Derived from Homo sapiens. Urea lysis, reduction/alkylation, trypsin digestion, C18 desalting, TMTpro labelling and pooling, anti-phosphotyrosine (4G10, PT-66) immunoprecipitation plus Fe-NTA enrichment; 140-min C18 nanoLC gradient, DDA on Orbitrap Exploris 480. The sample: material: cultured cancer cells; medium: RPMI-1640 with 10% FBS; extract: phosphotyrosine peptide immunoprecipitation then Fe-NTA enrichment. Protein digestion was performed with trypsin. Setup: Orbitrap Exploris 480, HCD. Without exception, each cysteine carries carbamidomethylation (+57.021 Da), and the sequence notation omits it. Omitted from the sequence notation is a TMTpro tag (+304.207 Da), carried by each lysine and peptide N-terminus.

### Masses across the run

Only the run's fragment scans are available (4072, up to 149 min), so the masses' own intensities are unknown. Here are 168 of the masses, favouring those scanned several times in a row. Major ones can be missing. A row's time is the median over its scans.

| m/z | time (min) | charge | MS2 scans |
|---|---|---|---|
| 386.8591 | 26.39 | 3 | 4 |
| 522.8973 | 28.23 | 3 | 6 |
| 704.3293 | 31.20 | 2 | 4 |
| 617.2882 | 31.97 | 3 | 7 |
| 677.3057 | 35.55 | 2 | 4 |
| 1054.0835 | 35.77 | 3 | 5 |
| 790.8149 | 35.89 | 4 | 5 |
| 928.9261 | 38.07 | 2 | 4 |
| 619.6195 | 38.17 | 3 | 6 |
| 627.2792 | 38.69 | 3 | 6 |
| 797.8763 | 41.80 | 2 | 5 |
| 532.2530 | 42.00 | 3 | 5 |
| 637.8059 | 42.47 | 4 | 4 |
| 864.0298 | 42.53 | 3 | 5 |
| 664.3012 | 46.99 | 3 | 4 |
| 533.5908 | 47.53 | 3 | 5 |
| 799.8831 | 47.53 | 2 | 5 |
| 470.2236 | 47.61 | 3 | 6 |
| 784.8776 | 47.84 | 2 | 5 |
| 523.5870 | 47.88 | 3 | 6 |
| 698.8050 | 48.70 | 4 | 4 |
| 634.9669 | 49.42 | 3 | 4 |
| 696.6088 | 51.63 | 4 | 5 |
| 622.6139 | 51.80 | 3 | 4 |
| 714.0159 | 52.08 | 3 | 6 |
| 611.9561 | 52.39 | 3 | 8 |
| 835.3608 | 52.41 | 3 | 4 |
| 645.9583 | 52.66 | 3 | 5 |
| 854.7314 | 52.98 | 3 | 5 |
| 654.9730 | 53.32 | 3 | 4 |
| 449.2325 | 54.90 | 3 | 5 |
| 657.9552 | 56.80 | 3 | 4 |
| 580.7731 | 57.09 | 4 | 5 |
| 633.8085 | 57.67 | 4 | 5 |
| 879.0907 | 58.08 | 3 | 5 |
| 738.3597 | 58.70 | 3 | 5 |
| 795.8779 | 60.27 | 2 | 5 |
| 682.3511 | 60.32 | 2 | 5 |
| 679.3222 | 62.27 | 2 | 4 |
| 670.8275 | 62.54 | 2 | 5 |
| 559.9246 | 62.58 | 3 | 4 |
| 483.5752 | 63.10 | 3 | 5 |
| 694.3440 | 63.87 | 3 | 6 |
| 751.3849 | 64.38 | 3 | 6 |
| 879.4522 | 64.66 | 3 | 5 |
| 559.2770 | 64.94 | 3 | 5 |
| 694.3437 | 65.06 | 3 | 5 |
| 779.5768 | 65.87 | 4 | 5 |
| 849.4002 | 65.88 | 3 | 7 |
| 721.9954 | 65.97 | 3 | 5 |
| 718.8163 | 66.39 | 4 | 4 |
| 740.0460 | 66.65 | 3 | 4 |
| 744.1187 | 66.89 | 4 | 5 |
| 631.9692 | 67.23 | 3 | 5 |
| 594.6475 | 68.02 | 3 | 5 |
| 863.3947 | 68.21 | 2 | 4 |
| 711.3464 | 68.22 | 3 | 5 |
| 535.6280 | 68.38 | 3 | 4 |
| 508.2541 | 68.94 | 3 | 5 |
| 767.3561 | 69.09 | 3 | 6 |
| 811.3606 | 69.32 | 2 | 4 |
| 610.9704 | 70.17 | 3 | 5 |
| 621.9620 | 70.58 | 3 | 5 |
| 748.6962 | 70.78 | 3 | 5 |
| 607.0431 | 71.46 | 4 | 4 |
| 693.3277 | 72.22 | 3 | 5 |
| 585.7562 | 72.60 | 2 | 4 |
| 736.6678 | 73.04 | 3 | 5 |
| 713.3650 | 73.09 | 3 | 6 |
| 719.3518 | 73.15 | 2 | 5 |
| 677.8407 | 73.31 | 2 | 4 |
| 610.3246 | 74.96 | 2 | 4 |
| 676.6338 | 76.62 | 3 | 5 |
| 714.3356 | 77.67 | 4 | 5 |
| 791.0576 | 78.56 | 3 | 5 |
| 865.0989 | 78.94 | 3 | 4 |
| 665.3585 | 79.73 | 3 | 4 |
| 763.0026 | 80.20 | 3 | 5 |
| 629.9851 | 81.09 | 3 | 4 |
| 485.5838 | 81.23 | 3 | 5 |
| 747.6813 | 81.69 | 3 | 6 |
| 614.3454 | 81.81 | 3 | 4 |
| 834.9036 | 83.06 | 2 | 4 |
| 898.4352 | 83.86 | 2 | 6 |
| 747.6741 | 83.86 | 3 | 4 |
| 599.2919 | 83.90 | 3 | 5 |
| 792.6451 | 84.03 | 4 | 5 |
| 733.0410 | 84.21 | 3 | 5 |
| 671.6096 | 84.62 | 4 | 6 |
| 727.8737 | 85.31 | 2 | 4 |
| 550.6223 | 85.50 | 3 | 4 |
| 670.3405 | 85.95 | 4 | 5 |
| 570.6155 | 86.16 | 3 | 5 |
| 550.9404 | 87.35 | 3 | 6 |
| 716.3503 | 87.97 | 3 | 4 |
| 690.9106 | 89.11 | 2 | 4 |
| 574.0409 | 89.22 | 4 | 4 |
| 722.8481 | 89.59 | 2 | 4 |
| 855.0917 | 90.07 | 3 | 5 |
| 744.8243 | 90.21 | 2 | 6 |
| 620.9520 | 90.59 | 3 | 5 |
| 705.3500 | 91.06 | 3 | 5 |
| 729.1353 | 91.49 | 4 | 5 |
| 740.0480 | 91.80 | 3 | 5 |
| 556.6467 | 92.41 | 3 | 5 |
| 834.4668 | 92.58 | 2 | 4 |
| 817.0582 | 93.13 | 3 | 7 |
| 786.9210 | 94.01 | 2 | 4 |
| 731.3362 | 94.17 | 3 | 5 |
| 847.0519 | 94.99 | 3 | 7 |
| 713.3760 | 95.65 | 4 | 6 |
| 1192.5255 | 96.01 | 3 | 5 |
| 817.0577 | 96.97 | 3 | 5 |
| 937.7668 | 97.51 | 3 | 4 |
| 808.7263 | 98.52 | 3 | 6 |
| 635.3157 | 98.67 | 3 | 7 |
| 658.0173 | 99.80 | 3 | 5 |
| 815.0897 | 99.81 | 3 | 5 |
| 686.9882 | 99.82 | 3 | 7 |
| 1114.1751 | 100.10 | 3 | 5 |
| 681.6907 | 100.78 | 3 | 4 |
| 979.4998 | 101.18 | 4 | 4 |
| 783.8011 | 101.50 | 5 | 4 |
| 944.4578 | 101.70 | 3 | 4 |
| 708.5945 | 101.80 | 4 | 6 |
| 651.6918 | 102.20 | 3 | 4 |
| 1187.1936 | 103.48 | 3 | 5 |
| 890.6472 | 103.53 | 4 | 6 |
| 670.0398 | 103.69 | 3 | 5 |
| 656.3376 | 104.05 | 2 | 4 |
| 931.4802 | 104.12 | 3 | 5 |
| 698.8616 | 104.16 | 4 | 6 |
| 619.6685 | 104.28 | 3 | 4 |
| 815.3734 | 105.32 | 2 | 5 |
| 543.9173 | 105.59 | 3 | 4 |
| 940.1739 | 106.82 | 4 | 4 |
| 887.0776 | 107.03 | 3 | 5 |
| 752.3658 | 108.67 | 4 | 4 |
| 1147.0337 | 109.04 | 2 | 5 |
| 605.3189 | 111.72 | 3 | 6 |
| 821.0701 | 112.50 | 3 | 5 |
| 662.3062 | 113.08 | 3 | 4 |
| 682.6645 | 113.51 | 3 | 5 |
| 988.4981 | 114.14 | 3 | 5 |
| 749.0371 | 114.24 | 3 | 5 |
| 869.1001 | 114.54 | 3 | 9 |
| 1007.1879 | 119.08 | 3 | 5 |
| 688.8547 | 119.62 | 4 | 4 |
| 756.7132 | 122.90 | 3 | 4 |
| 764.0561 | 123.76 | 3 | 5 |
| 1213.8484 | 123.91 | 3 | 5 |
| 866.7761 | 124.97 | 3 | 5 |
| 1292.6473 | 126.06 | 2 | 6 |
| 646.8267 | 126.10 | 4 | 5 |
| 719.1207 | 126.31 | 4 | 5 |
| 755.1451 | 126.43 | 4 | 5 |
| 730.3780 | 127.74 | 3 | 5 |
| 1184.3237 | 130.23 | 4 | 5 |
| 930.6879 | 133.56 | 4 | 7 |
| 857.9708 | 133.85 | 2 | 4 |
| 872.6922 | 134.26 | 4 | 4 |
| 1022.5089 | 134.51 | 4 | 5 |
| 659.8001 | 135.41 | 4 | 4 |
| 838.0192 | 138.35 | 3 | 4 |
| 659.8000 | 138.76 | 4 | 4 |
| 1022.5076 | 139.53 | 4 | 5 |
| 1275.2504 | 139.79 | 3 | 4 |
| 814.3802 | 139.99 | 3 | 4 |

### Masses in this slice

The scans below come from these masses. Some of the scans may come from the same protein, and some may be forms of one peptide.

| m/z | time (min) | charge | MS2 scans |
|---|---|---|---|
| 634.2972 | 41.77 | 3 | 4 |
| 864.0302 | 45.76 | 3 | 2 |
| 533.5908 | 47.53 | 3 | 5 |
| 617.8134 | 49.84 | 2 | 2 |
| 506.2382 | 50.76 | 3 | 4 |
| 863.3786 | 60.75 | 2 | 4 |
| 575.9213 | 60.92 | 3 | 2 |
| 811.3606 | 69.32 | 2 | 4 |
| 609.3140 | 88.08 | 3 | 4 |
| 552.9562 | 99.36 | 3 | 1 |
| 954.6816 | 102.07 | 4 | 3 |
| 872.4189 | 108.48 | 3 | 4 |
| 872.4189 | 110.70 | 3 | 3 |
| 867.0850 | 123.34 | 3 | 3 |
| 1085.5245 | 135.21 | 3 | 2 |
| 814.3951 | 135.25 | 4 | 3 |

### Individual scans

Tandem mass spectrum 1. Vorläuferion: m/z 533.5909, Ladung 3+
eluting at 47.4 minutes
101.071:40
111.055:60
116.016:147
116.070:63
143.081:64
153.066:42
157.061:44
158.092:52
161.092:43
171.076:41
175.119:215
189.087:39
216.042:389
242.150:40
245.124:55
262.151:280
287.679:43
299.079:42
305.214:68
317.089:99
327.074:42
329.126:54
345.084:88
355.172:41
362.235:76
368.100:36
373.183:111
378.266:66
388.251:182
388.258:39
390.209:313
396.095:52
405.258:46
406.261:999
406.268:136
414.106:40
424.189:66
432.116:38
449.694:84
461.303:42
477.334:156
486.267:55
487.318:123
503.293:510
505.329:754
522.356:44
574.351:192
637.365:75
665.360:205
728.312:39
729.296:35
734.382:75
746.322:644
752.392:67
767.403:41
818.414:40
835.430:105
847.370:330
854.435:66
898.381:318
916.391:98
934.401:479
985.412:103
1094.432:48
Assigned peaks: y1 +R at 175.119, y2 +S at 262.151, y3 +Q at 390.209, y4 +L at 503.293, y5 +Y[Phospho] at 746.322, y6 +T at 847.370, y6²⁺ at 424.189, y7 +S at 934.401, y8 +C at 1094.432, b1 +T at 406.261, b2 +V at 505.329, b3 +C at 665.360, b4 +S at 752.392, y1-NH3 at 158.092, y2-NH3 at 245.124, y3-NH3 at 373.183, y4-NH3 at 486.267, y5-H2O at 728.312, y5-NH3 at 729.296, y7-H2O at 916.391, b2-H2O at 487.318, b4-H2O at 734.382, b5-H2O at 835.430, a1 at 378.266, a2 at 477.334, a3 at 637.365, int. ST-CO at 161.092, int. ST-H2O at 171.076, int. ST at 189.087, int. LQ at 242.150, int. TY[Phospho]-CO at 317.089, int. TY[Phospho]-H2O at 327.074, int. TY[Phospho] at 345.084, int. STY[Phospho]-H2O at 414.106, int. STY[Phospho] at 432.116, imm(Q) at 101.071, imm(Y(ph)) at 216.042, cleaved tag at 305.214
Top candidate: TVCSTY[Phospho]LQSR (firm)

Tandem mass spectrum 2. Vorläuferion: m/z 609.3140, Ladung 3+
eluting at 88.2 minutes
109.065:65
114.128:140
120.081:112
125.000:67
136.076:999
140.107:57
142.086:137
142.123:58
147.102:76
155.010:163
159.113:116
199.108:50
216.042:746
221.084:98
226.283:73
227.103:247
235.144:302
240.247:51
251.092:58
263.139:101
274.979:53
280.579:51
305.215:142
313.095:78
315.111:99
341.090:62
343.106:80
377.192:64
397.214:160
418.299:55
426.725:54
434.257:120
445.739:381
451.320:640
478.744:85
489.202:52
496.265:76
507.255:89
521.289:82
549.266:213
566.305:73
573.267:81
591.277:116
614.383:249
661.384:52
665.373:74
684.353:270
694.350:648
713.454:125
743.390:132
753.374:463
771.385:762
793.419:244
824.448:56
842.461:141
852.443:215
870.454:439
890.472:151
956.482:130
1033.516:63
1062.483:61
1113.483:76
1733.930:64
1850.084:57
Assigned peaks: y1 +K at 451.320, y2 +Y[Phospho] at 694.350, y3 +V at 793.419, y3²⁺ at 397.214, y4 +Y at 956.482, y4²⁺ at 478.744, b1 +E at 434.257, b2 +S at 521.289, b3 +Y at 684.353, b4 +S at 771.385, b5 +V at 870.454, b6 +Y at 1033.516, b4-H2O at 753.374, b5-H2O at 852.443, a4 at 743.390, a5 at 842.461, int. VY-CO at 235.144, int. VY at 263.139, int. VY[Phospho]-CO at 315.111, int. VY[Phospho] at 343.106, imm(Y) at 136.076, imm(Y(ph)) at 216.042, cleaved tag at 305.215
Top candidate: ESYSVYVY[Phospho]K (firm)

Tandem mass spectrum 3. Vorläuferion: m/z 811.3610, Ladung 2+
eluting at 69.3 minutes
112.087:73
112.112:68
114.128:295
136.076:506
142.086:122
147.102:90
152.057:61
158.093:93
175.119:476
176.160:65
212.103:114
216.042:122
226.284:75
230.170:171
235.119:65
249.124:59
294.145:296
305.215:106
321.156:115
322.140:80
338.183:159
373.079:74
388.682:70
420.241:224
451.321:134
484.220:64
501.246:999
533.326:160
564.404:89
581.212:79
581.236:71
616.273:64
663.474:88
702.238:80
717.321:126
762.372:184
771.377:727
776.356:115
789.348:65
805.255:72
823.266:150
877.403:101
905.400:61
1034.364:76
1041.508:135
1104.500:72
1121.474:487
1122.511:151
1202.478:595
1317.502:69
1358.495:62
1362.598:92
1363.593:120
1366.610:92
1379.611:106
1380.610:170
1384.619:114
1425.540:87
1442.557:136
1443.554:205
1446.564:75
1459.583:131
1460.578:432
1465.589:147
Assigned peaks: y1 +R at 175.119, y2 +Y at 338.183, y3 +Y at 501.246, y4 +D at 616.273, y5 +T at 717.321, y8 +IY[Phospho]E at 1202.478, b1 +D at 420.241, b2 +I at 533.326, b3 +Y[Phospho] at 776.356, b4 +E at 905.400, b6 +TD at 1121.474, y1-NH3 at 158.093, y2-NH3 at 321.156, y3-NH3 at 484.220, a4 at 877.403, precursor-H3PO4²⁺ at 762.372, int. Y[Phospho]E at 373.079, imm(R-NH3) at 112.087, imm(Y) at 136.076, imm(Y(ph)) at 216.042, cleaved tag at 305.215
Top candidate: DIY[Phospho]ETDYYR (firm)

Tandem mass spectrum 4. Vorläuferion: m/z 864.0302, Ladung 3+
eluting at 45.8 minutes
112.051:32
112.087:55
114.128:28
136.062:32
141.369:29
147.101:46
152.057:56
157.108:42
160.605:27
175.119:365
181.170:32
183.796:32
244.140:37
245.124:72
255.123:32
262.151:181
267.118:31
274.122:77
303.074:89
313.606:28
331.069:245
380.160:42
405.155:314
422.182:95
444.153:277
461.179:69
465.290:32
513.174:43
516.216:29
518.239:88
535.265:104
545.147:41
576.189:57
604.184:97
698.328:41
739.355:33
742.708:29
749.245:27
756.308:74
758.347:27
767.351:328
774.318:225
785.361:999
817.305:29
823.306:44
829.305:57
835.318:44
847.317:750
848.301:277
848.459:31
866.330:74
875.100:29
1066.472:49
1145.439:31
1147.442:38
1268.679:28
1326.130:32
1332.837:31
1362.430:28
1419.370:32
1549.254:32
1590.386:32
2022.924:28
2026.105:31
Assigned peaks: none made
Top candidate: unidentified

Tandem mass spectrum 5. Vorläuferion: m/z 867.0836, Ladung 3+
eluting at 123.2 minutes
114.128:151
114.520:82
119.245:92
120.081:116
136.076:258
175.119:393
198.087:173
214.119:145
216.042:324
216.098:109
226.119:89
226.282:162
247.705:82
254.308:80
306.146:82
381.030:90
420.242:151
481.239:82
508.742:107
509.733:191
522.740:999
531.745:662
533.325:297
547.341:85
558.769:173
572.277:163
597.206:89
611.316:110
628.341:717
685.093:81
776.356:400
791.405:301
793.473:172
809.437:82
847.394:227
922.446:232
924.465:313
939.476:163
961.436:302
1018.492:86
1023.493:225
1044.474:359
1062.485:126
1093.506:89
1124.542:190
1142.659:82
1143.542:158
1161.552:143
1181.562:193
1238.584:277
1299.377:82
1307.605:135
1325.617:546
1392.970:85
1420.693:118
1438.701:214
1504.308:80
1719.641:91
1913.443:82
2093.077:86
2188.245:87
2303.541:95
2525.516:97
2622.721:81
Assigned peaks: y1 +R at 175.119, y6 at 628.341, y7 +Y at 791.405, y8 +M at 922.446, y9 +T at 1023.493, y10 +T at 1124.542, y11 +G at 1181.562, y12 +G at 1238.584, y13 +S at 1325.617, y14 +L at 1438.701, b1 +D at 420.242, b2 +L at 533.325, b3 +Y[Phospho] at 776.356, b4 +A at 847.394, b5 +N at 961.436, b6 +T at 1062.485, b7 +V at 1161.552, y6-NH3 at 611.316, y13-H2O at 1307.605, y14-H2O at 1420.693, b6-H2O at 1044.474, b7-H2O at 1143.542, int. NT-H2O at 198.087, int. NT at 216.098, imm(Y) at 136.076, imm(Y(ph)) at 216.042
Top candidate: DLY[Phospho]ANTVLSGGTTMYPGIADR (firm)

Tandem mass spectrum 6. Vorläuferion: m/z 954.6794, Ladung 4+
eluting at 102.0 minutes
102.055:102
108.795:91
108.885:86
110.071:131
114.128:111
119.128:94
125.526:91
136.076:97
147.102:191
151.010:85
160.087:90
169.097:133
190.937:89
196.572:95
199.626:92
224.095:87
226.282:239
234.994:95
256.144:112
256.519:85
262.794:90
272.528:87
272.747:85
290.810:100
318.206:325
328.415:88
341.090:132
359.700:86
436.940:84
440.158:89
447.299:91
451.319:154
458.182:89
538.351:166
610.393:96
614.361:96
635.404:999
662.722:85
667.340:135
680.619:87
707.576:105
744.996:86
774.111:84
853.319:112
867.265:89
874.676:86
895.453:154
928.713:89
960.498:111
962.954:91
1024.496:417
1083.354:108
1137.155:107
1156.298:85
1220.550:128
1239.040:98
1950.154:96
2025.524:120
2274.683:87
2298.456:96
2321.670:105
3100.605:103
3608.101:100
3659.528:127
Assigned peaks: y1 +K at 451.319, y2 +S at 538.351, y3 +P at 635.404, y3²⁺ at 318.206, b3 +M[Oxidation]QS at 667.340, b5 +LD at 895.453, b6 +E at 1024.496, b6-CH4SO at 960.498, imm(E) at 102.055, imm(H) at 110.071, imm(Y) at 136.076
Top candidate: M[Oxidation]QSLDEPWTEEEGDGSDHPYY[Phospho]NSIPSK (speculative); alternatively M[Oxidation]QSLDEPWTEEEGDGSDHPY[Phospho]YNSIPSK (speculative)
These differ only in where the modification sits.

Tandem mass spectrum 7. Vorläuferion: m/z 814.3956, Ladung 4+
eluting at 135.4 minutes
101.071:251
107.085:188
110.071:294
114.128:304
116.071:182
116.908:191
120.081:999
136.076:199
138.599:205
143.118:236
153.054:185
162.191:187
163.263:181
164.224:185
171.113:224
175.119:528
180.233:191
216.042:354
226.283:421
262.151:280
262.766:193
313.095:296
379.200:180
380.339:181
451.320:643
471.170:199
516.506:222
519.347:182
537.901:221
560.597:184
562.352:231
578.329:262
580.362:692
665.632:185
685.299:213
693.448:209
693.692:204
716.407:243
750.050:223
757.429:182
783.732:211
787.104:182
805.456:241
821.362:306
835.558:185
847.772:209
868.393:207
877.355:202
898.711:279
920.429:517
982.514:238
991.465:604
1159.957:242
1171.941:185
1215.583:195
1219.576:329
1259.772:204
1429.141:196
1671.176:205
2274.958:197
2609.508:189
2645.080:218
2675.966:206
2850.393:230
Assigned peaks: y1 +K at 451.320, y2 +E at 580.362, y3 +L at 693.448, b2 +LC at 578.329, b3 +Y[Phospho] at 821.362, b4 +V at 920.429, b5 +A at 991.465, b7 +LD at 1219.576, y2-H2O at 562.352, imm(Q) at 101.071, imm(F) at 120.081, imm(Y) at 136.076, imm(Y(ph)) at 216.042
Top candidate: LCY[Phospho]VALDFEQEM[Oxidation]ATAASSSSLEK (good)

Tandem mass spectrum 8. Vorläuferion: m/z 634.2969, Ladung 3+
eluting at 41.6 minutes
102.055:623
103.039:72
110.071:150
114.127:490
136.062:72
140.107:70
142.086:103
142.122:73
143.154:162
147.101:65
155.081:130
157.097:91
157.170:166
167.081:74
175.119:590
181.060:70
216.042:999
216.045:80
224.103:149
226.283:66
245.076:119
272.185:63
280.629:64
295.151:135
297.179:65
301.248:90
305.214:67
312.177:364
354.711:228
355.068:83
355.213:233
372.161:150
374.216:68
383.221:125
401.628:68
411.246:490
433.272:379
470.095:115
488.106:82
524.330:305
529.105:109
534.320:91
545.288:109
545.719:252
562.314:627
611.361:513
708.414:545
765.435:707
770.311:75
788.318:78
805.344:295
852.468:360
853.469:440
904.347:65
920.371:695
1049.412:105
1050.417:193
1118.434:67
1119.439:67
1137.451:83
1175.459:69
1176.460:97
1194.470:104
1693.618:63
Assigned peaks: y1 +R at 175.119, y2 +H at 312.177, y3 +V at 411.246, y4 +I at 524.330, y5 +S at 611.361, y6 +P at 708.414, y6²⁺ at 354.711, y7 +G at 765.435, y7²⁺ at 383.221, y8 +S at 852.468, b1 +Q at 433.272, b2 +E at 562.314, b3 +Y[Phospho] at 805.344, b4 +D at 920.371, b5 +E at 1049.412, y2-NH3 at 295.151, y5-H2O²⁺ at 297.179, y7-H2O²⁺ at 374.216, b2-NH3 at 545.288, b3-NH3 at 788.318, b6-H2O at 1118.434, b7-H2O at 1175.459, a2 at 534.320, int. GP at 155.081, int. DE at 245.076, int. EY[Phospho]D-H2O at 470.095, int. EY[Phospho]D at 488.106, imm(E) at 102.055, imm(H) at 110.071, imm(Y(ph)) at 216.042, cleaved tag at 305.214, b6-H2O isotope at 1119.439, b7-H2O isotope at 1176.460
Top candidate: QEY[Phospho]DESGPSIVHR (firm)

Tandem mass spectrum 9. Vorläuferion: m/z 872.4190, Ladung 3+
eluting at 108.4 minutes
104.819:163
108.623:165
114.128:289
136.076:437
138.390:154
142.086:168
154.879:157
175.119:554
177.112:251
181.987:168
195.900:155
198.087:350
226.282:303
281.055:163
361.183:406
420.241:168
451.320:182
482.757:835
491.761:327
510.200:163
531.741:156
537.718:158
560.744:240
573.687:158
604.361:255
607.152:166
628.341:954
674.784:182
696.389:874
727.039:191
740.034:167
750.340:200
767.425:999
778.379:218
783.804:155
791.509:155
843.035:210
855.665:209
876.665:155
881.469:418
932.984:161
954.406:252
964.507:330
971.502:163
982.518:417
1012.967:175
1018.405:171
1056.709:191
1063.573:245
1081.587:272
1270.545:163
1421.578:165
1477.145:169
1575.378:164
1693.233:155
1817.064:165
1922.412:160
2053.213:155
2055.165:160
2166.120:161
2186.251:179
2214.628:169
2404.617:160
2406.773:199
Relative to scan 5, the neutral mass is about 16.01 Da heavier. Shared peaks include scan 5's b1, y1 and y6.
Assigned peaks: y1 +R at 175.119, y3 +AD at 361.183, y6 +PGI at 628.341, y8 +M[Oxidation]Y[Phospho] at 1018.405, y13 at 1421.578, b1 +D at 420.241, b3 +LY at 696.389, b4 +A at 767.425, b5 +N at 881.469, b6 +T at 982.518, b7 +V at 1081.587, y8-CH4SO at 954.406, y12-CH4SO at 1270.545, b6-H2O at 964.507, b7-H2O at 1063.573, imm(Y) at 136.076
Top candidate: DLYANTVLSGGTTM[Oxidation]Y[Phospho]PGIADR (firm)

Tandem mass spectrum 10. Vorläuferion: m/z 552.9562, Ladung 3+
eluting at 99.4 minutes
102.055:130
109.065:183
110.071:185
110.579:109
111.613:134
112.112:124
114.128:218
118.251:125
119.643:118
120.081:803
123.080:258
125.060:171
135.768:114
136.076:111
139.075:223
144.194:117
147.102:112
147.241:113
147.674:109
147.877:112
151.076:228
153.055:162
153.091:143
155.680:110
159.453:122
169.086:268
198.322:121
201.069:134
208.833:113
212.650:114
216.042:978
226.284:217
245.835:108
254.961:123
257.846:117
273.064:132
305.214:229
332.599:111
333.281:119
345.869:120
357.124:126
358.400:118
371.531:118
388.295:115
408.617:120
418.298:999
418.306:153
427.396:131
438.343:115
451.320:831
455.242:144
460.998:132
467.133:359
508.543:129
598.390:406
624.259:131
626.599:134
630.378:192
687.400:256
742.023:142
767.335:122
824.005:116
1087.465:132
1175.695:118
Assigned peaks: y1 +K at 451.320, y2 +F at 598.390, b1 +L at 418.298, b3 +PD at 630.378, b4 +G at 687.400, imm(E) at 102.055, imm(F) at 120.081, imm(Y) at 136.076, imm(Y(ph)) at 216.042, cleaved tag at 305.214
Top candidate: LPDGY[Phospho]EFK (firm)

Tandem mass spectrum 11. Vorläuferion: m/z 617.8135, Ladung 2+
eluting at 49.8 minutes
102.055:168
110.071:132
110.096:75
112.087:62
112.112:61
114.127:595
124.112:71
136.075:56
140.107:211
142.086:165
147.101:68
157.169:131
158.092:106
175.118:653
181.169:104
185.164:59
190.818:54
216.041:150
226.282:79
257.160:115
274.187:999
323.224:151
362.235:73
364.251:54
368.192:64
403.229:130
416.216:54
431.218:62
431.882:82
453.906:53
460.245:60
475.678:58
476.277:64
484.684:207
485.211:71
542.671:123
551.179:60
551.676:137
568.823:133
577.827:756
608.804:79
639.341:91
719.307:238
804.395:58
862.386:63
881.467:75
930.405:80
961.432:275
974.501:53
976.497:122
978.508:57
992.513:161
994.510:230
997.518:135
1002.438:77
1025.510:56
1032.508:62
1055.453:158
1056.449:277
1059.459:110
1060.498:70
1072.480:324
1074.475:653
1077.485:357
Assigned peaks: y1 +R at 175.118, y2 +V at 274.187, y3 +E at 403.229, b1 +G at 362.235, b2 +N at 476.277, b3 +Y[Phospho] at 719.307, b5 +IE at 961.432, b6 +V at 1060.498, y1-NH3 at 158.092, y2-NH3 at 257.160, a6 at 1032.508, precursor-H3PO4²⁺ at 568.823, precursor-H2O²⁺ at 608.804, imm(E) at 102.055, imm(R-NH3) at 112.087, imm(Y) at 136.075, imm(Y(ph)) at 216.041
Top candidate: GNY[Phospho]IEVR (firm)

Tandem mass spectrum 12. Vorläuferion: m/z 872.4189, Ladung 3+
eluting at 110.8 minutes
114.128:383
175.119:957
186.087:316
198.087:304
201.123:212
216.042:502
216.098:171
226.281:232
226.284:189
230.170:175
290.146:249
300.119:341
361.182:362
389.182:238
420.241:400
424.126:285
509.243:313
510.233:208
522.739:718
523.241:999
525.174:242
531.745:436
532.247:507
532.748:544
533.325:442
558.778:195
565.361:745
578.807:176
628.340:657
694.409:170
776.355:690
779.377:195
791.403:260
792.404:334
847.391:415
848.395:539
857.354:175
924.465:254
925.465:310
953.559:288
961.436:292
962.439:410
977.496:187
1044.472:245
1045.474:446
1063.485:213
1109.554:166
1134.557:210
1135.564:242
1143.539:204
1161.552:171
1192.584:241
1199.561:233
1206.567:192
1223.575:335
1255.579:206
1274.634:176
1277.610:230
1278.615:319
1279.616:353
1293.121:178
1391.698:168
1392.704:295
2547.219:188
The same precursor as scan 9, but 2 min later. A modification may sit on another residue here, which would move the fragments between the two sites. Shared peaks include that scan's b1, y1, y3 and y6.
Assigned peaks: y1 +R at 175.119, y2 +D at 290.146, y3 +A at 361.182, y6 +PGI at 628.340, y7 +Y at 791.403, b1 +D at 420.241, b2 +L at 533.325, b3 +Y[Phospho] at 776.355, b4 +A at 847.391, b5 +N at 961.436, b7 +TV at 1161.552, b8 +L at 1274.634, y13-CH4SO at 1277.610, b6-H2O at 1044.472, b7-H2O at 1143.539, int. GGT-H2O at 198.087, int. GGT at 216.098, imm(Y(ph)) at 216.042, y13-CH4SO isotope at 1278.615, y13-CH4SO 2nd isotope at 1279.616
Top candidate: DLY[Phospho]ANTVLSGGTTM[Oxidation]YPGIADR (firm)

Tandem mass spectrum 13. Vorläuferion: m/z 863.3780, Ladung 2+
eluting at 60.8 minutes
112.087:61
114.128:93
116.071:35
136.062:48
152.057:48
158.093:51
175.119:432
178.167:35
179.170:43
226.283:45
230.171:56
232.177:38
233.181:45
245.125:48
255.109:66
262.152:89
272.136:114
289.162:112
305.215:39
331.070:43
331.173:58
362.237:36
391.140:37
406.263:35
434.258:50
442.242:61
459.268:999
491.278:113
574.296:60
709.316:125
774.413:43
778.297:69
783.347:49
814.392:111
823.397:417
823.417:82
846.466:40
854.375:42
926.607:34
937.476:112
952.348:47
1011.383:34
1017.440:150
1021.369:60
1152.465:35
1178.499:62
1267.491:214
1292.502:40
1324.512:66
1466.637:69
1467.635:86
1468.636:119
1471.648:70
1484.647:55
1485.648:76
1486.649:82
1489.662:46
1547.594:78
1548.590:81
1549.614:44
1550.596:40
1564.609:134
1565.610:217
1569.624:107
Assigned peaks: y1 +R at 175.119, y2 +N at 289.162, y4 +GI at 459.268, y5 +D at 574.296, y7 +SI at 774.413, y8 +Y[Phospho] at 1017.440, y10 +CD at 1292.502, b1 +E at 434.258, b3 +CD at 709.316, b4 +Y[Phospho] at 952.348, b6 +SI at 1152.465, b7 +D at 1267.491, b8 +G at 1324.512, y1-NH3 at 158.093, y2-NH3 at 272.136, y4-NH3 at 442.242, b5-H2O at 1021.369, a1 at 406.263, precursor-H3PO4²⁺ at 814.392, precursor-H2O²⁺ at 854.375, int. Y[Phospho]S at 331.070, imm(R-NH3) at 112.087, cleaved tag at 305.215
Top candidate: ECDY[Phospho]SIDGINR (firm)

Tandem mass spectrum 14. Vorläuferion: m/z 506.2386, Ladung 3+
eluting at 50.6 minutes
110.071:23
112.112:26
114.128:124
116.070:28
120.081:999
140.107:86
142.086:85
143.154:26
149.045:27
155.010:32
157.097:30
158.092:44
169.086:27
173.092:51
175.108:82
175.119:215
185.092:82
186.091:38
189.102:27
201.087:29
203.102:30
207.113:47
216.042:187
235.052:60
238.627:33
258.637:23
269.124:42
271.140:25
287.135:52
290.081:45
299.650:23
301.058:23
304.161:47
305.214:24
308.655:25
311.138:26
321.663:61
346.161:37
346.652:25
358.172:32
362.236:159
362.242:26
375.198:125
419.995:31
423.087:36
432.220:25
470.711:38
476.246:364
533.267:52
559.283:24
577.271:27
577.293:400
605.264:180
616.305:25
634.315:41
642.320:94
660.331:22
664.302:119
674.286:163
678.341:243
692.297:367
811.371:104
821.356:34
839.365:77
Assigned peaks: y1 +R at 175.119, y2 +E at 304.161, y3 +A at 375.198, y4 +T at 476.246, y4²⁺ at 238.627, y5 +T at 577.293, y6 +T at 678.341, b1 +G at 362.236, b2 +Y[Phospho] at 605.264, b3 +S at 692.297, b4 +F at 839.365, y1-NH3 at 158.092, y2-NH3 at 287.135, y3-NH3 at 358.172, y5-H2O at 559.283, y6-H2O at 660.331, b3-H2O at 674.286, b4-H2O at 821.356, a2 at 577.271, a3 at 664.302, a4 at 811.371, int. TA at 173.092, int. TT-CO at 175.108, int. TT-H2O at 185.092, int. AE at 201.087, int. TT at 203.102, imm(F) at 120.081, imm(Y(ph)) at 216.042, cleaved tag at 305.214
Top candidate: GY[Phospho]SFTTTAER (firm)

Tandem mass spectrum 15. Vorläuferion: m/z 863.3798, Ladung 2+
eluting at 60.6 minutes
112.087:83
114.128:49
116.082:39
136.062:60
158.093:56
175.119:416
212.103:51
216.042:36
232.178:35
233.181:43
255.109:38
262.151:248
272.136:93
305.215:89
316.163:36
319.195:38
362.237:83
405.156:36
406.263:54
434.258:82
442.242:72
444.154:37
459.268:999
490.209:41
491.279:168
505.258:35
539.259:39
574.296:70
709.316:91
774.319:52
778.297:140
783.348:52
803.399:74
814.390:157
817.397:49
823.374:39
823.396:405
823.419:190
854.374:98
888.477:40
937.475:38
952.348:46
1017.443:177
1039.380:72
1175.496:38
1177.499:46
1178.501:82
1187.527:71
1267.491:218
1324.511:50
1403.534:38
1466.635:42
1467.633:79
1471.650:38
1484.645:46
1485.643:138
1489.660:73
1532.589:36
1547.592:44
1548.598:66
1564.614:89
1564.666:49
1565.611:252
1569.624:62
Same precursor as scan 13 and at about the same time. The peaks in common include that scan's b3, b4, b7, b8, y1, y4, y5 and y8.
Assigned peaks: y1 +R at 175.119, y4 +GIN at 459.268, y5 +D at 574.296, y8 +Y[Phospho]SI at 1017.443, b1 +E at 434.258, b3 +CD at 709.316, b4 +Y[Phospho] at 952.348, b5 +S at 1039.380, b7 +ID at 1267.491, b8 +G at 1324.511, y1-NH3 at 158.093, y2-NH3 at 272.136, y4-NH3 at 442.242, a1 at 406.263, precursor-H3PO4²⁺ at 814.390, precursor-H2O²⁺ at 854.374, int. Y[Phospho]SI at 444.154, imm(R-NH3) at 112.087, imm(Y(ph)) at 216.042, cleaved tag at 305.215
Top candidate: ECDY[Phospho]SIDGINR (firm)

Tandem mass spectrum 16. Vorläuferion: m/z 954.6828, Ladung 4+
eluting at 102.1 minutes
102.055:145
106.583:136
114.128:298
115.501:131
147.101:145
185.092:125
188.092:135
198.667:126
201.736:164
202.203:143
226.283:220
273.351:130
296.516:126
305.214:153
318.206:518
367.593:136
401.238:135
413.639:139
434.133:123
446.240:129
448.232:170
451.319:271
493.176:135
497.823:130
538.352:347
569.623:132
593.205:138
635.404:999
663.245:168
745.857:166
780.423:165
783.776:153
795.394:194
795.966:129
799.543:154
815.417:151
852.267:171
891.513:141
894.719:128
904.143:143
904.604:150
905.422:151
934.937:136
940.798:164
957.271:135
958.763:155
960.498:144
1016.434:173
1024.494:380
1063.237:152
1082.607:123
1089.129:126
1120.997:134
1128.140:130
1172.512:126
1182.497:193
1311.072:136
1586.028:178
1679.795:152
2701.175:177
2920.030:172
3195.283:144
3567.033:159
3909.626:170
Assigned peaks: y1 +K at 451.319, y2 +S at 538.352, y3 +P at 635.404, y3²⁺ at 318.206, y10²⁺ at 795.394, b4 at 780.423, b6 +DE at 1024.494, b18²⁺ at 1182.497, b6-CH4SO at 960.498, imm(E) at 102.055, cleaved tag at 305.214
Top candidate: M[Oxidation]QSLDEPWTEEEGDGSDHPYY[Phospho]NSIPSK (tentative); alternatively M[Oxidation]QSLDEPWTEEEGDGSDHPY[Phospho]YNSIPSK (tentative)
These differ only in where the modification sits.

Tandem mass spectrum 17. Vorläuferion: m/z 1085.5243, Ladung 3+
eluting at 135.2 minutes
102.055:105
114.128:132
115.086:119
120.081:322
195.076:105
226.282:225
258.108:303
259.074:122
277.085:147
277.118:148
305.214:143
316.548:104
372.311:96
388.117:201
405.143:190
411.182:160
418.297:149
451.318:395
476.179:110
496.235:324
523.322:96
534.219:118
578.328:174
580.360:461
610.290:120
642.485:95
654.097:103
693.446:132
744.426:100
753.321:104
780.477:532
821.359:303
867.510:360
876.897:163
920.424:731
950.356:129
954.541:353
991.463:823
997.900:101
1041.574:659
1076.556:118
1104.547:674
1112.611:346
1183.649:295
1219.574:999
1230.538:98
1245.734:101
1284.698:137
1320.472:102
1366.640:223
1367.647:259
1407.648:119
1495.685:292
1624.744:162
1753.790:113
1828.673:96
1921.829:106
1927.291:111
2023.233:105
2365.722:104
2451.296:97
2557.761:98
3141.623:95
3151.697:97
The same neutral mass as scan 7, in a different charge state and at about the same time. The peaks in common include that scan's b2, b3, b4, b5, b7, y1, y2 and y3.
Assigned peaks: y1 +K at 451.318, y2 +E at 580.360, y3 +L at 693.446, y4 +S at 780.477, y5 +S at 867.510, y6 +S at 954.541, y7 +S at 1041.574, y8 +A at 1112.611, y9 +A at 1183.649, y10 +T at 1284.698, b1 +L at 418.297, b2 +C at 578.328, b3 +Y[Phospho] at 821.359, b4 +V at 920.424, b5 +A at 991.463, b6 +L at 1104.547, b7 +D at 1219.574, b8 +F at 1366.640, b9 +E at 1495.685, a6 at 1076.556, int. EQ at 258.108, int. EM[Oxidation]-H2O at 259.074, int. EM[Oxidation] at 277.085, int. FE at 277.118, int. QEM[Oxidation] at 405.143, int. QEM[Oxidation]A at 476.179, int. FEQE at 534.219, imm(E) at 102.055, imm(F) at 120.081, cleaved tag at 305.214, b8 isotope at 1367.647
Top candidate: LCY[Phospho]VALDFEQEM[Oxidation]ATAASSSSLEK (firm)

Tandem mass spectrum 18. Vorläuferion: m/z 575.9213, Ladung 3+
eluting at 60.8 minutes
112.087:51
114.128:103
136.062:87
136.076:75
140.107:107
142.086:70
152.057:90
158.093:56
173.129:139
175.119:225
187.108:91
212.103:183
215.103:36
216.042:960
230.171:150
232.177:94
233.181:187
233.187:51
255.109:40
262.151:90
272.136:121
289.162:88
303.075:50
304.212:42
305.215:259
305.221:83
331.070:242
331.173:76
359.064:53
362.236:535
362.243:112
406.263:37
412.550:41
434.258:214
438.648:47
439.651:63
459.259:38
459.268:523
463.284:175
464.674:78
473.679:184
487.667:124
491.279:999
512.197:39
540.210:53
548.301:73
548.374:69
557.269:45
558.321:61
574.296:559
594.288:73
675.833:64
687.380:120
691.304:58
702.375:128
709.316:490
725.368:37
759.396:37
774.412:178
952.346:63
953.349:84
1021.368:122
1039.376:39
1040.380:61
Same neutral mass as scan 13, at another charge and at about the same time. The peaks in common include that scan's b1, b3, b4, y1, y2, y4, y5 and y7.
Assigned peaks: y1 +R at 175.119, y2 +N at 289.162, y4 +GI at 459.268, y5 +D at 574.296, y6 +I at 687.380, y7 +S at 774.412, b1 +E at 434.258, b2 +C at 594.288, b3 +D at 709.316, b4 +Y[Phospho] at 952.346, b5 +S at 1039.376, y1-NH3 at 158.093, y2-NH3 at 272.136, y5-NH3 at 557.269, b3-H2O at 691.304, b5-H2O at 1021.368, a1 at 406.263, imm(R-NH3) at 112.087, imm(Y) at 136.076, imm(Y(ph)) at 216.042, cleaved tag at 305.215
Top candidate: ECDY[Phospho]SIDGINR (firm)

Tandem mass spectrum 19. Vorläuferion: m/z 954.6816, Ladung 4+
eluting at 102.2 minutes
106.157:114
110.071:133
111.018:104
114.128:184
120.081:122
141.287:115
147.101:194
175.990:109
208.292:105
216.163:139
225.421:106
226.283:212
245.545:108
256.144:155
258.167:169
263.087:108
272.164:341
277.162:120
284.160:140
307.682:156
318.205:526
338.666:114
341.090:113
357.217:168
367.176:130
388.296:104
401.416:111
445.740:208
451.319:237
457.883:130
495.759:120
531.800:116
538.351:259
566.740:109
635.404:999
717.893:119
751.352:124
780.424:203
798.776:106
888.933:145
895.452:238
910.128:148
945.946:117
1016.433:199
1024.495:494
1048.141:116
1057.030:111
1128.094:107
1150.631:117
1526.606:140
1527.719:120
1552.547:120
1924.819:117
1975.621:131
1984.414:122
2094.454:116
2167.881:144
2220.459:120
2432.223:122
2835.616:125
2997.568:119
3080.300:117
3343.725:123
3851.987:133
Assigned peaks: y1 +K at 451.319, y2 +S at 538.351, y3 +P at 635.404, y3²⁺ at 318.205, b4 at 780.424, b5 +D at 895.452, b6 +E at 1024.495, imm(H) at 110.071
Top candidate: M[Oxidation]QSLDEPWTEEEGDGSDHPYY[Phospho]NSIPSK (speculative); alternatively M[Oxidation]QSLDEPWTEEEGDGSDHPY[Phospho]YNSIPSK (speculative)
These differ only in where the modification sits.

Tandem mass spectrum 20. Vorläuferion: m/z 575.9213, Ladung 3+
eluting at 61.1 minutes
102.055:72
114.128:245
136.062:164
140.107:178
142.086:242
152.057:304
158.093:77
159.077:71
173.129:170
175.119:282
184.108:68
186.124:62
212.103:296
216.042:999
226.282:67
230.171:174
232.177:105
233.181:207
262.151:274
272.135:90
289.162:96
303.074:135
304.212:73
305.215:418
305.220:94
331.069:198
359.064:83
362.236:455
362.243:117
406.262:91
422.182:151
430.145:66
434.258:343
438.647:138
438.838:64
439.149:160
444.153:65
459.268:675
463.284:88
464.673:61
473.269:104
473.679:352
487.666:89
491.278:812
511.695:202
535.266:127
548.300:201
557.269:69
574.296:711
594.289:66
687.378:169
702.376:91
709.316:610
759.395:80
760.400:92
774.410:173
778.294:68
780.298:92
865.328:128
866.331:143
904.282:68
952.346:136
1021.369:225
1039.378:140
The same precursor as scan 18 and at about the same time. The peaks in common include scan 18's b4, b5, y1, y2, y4, y5, y6 and y7.
Assigned peaks: y1 +R at 175.119, y2 +N at 289.162, y4 +GI at 459.268, y5 +D at 574.296, y6 +I at 687.378, y7 +S at 774.410, b1 +E at 434.258, b2 +C at 594.289, b3 +D at 709.316, b4 +Y[Phospho] at 952.346, b5 +S at 1039.378, y1-NH3 at 158.093, y2-NH3 at 272.135, y5-NH3 at 557.269, b5-H2O at 1021.369, a1 at 406.262, int. Y[Phospho]SI at 444.153, imm(E) at 102.055, imm(Y(ph)) at 216.042, cleaved tag at 305.215
Top candidate: ECDY[Phospho]SIDGINR (firm)

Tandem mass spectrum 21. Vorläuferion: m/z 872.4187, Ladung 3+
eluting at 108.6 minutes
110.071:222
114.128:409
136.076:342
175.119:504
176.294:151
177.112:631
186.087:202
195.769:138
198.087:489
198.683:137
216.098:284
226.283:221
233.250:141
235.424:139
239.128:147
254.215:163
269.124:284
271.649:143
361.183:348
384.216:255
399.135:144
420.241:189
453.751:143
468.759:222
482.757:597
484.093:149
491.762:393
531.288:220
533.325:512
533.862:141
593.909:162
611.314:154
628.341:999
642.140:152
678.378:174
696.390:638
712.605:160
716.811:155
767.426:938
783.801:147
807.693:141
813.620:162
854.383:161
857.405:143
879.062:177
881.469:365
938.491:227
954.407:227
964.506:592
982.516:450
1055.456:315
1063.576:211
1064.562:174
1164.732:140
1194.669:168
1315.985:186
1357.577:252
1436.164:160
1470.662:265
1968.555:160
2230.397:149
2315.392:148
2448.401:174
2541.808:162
Assigned peaks: y1 +R at 175.119, y3 +AD at 361.183, y5 +GI at 531.288, y6 +P at 628.341, b1 +D at 420.241, b2 +L at 533.325, b3 +Y at 696.390, b4 +A at 767.426, b5 +N at 881.469, b6 +T at 982.516, b8 +VL at 1194.669, y6-NH3 at 611.314, y8-CH4SO at 954.407, y9-CH4SO at 1055.456, y13-CH4SO at 1357.577, y14-CH4SO at 1470.662, b3-H2O at 678.378, b6-H2O at 964.506, b7-H2O at 1063.576, b7-NH3 at 1064.562, int. AN at 186.087, int. NT-H2O at 198.087, int. NT at 216.098, imm(Y) at 136.076
Top candidate: DLYANTVLSGGTTM[Oxidation]Y[Phospho]PGIADR (tentative); alternatively DLYANTVLSGGTT[Phospho]M[Oxidation]YPGIADR (speculative); alternatively DLYANTVLSGGT[Phospho]TM[Oxidation]YPGIADR (speculative); alternatively DLYANTVLS[Phospho]GGTTM[Oxidation]YPGIADR (speculative)
These differ only in where the modification sits.

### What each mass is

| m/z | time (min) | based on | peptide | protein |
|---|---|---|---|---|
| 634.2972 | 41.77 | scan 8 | QEY[Phospho]DESGPSIVHR | ACTG1 (or a close relative) |
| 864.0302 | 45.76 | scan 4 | unassigned | - |
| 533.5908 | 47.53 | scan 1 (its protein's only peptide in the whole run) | TVCSTY[Phospho]LQSR | HIPK3 (rests on one peptide) |
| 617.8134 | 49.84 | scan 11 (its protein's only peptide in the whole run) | GNY[Phospho]IEVR | ELFN2 (rests on one peptide) |
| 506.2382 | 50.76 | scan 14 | GY[Phospho]SFTTTAER | ACTG1 (or a close relative) |
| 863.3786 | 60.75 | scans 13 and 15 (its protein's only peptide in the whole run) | ECDY[Phospho]SIDGINR | TLN2 (rests on one peptide) |
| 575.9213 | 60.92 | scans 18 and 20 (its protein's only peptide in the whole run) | ECDY[Phospho]SIDGINR | TLN2 (rests on one peptide) |
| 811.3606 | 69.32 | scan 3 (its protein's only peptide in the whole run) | DIY[Phospho]ETDYYR | INSR (or a close relative) (rests on one peptide) |
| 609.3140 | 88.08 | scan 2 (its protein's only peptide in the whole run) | ESYSVYVY[Phospho]K | H2BC5 (or a close relative) (rests on one peptide) |
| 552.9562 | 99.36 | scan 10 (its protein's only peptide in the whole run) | LPDGY[Phospho]EFK | LGALS1 (rests on one peptide) |
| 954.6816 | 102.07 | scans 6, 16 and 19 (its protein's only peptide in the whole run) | M[Oxidation]QSLDEPWTEEEGDGSDHPYY[Phospho]NSIPSK (site uncertain) | SHC3 (rests on one peptide) |
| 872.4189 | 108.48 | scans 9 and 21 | DLYANTVLSGGTTM[Oxidation]Y[Phospho]PGIADR | ACTG1 (or a close relative) |
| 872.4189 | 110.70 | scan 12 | DLY[Phospho]ANTVLSGGTTM[Oxidation]YPGIADR | ACTG1 (or a close relative) |
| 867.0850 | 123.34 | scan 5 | DLY[Phospho]ANTVLSGGTTMYPGIADR | ACTG1 (or a close relative) |
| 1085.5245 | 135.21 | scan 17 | LCY[Phospho]VALDFEQEM[Oxidation]ATAASSSSLEK | ACTG1 (or a close relative) |
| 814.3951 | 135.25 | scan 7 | LCY[Phospho]VALDFEQEM[Oxidation]ATAASSSSLEK | ACTG1 (or a close relative) |

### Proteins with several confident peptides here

- Scans 5, 7, 8, 9, 12, 14, 17 and 21: 4 peptides of Actin, cytoplasmic 2 (ACTG1, P63261). These scans cover residues 197-206, 216-238, 292-312 and 360-372 of its 375 residues. Each could also come from a close relative.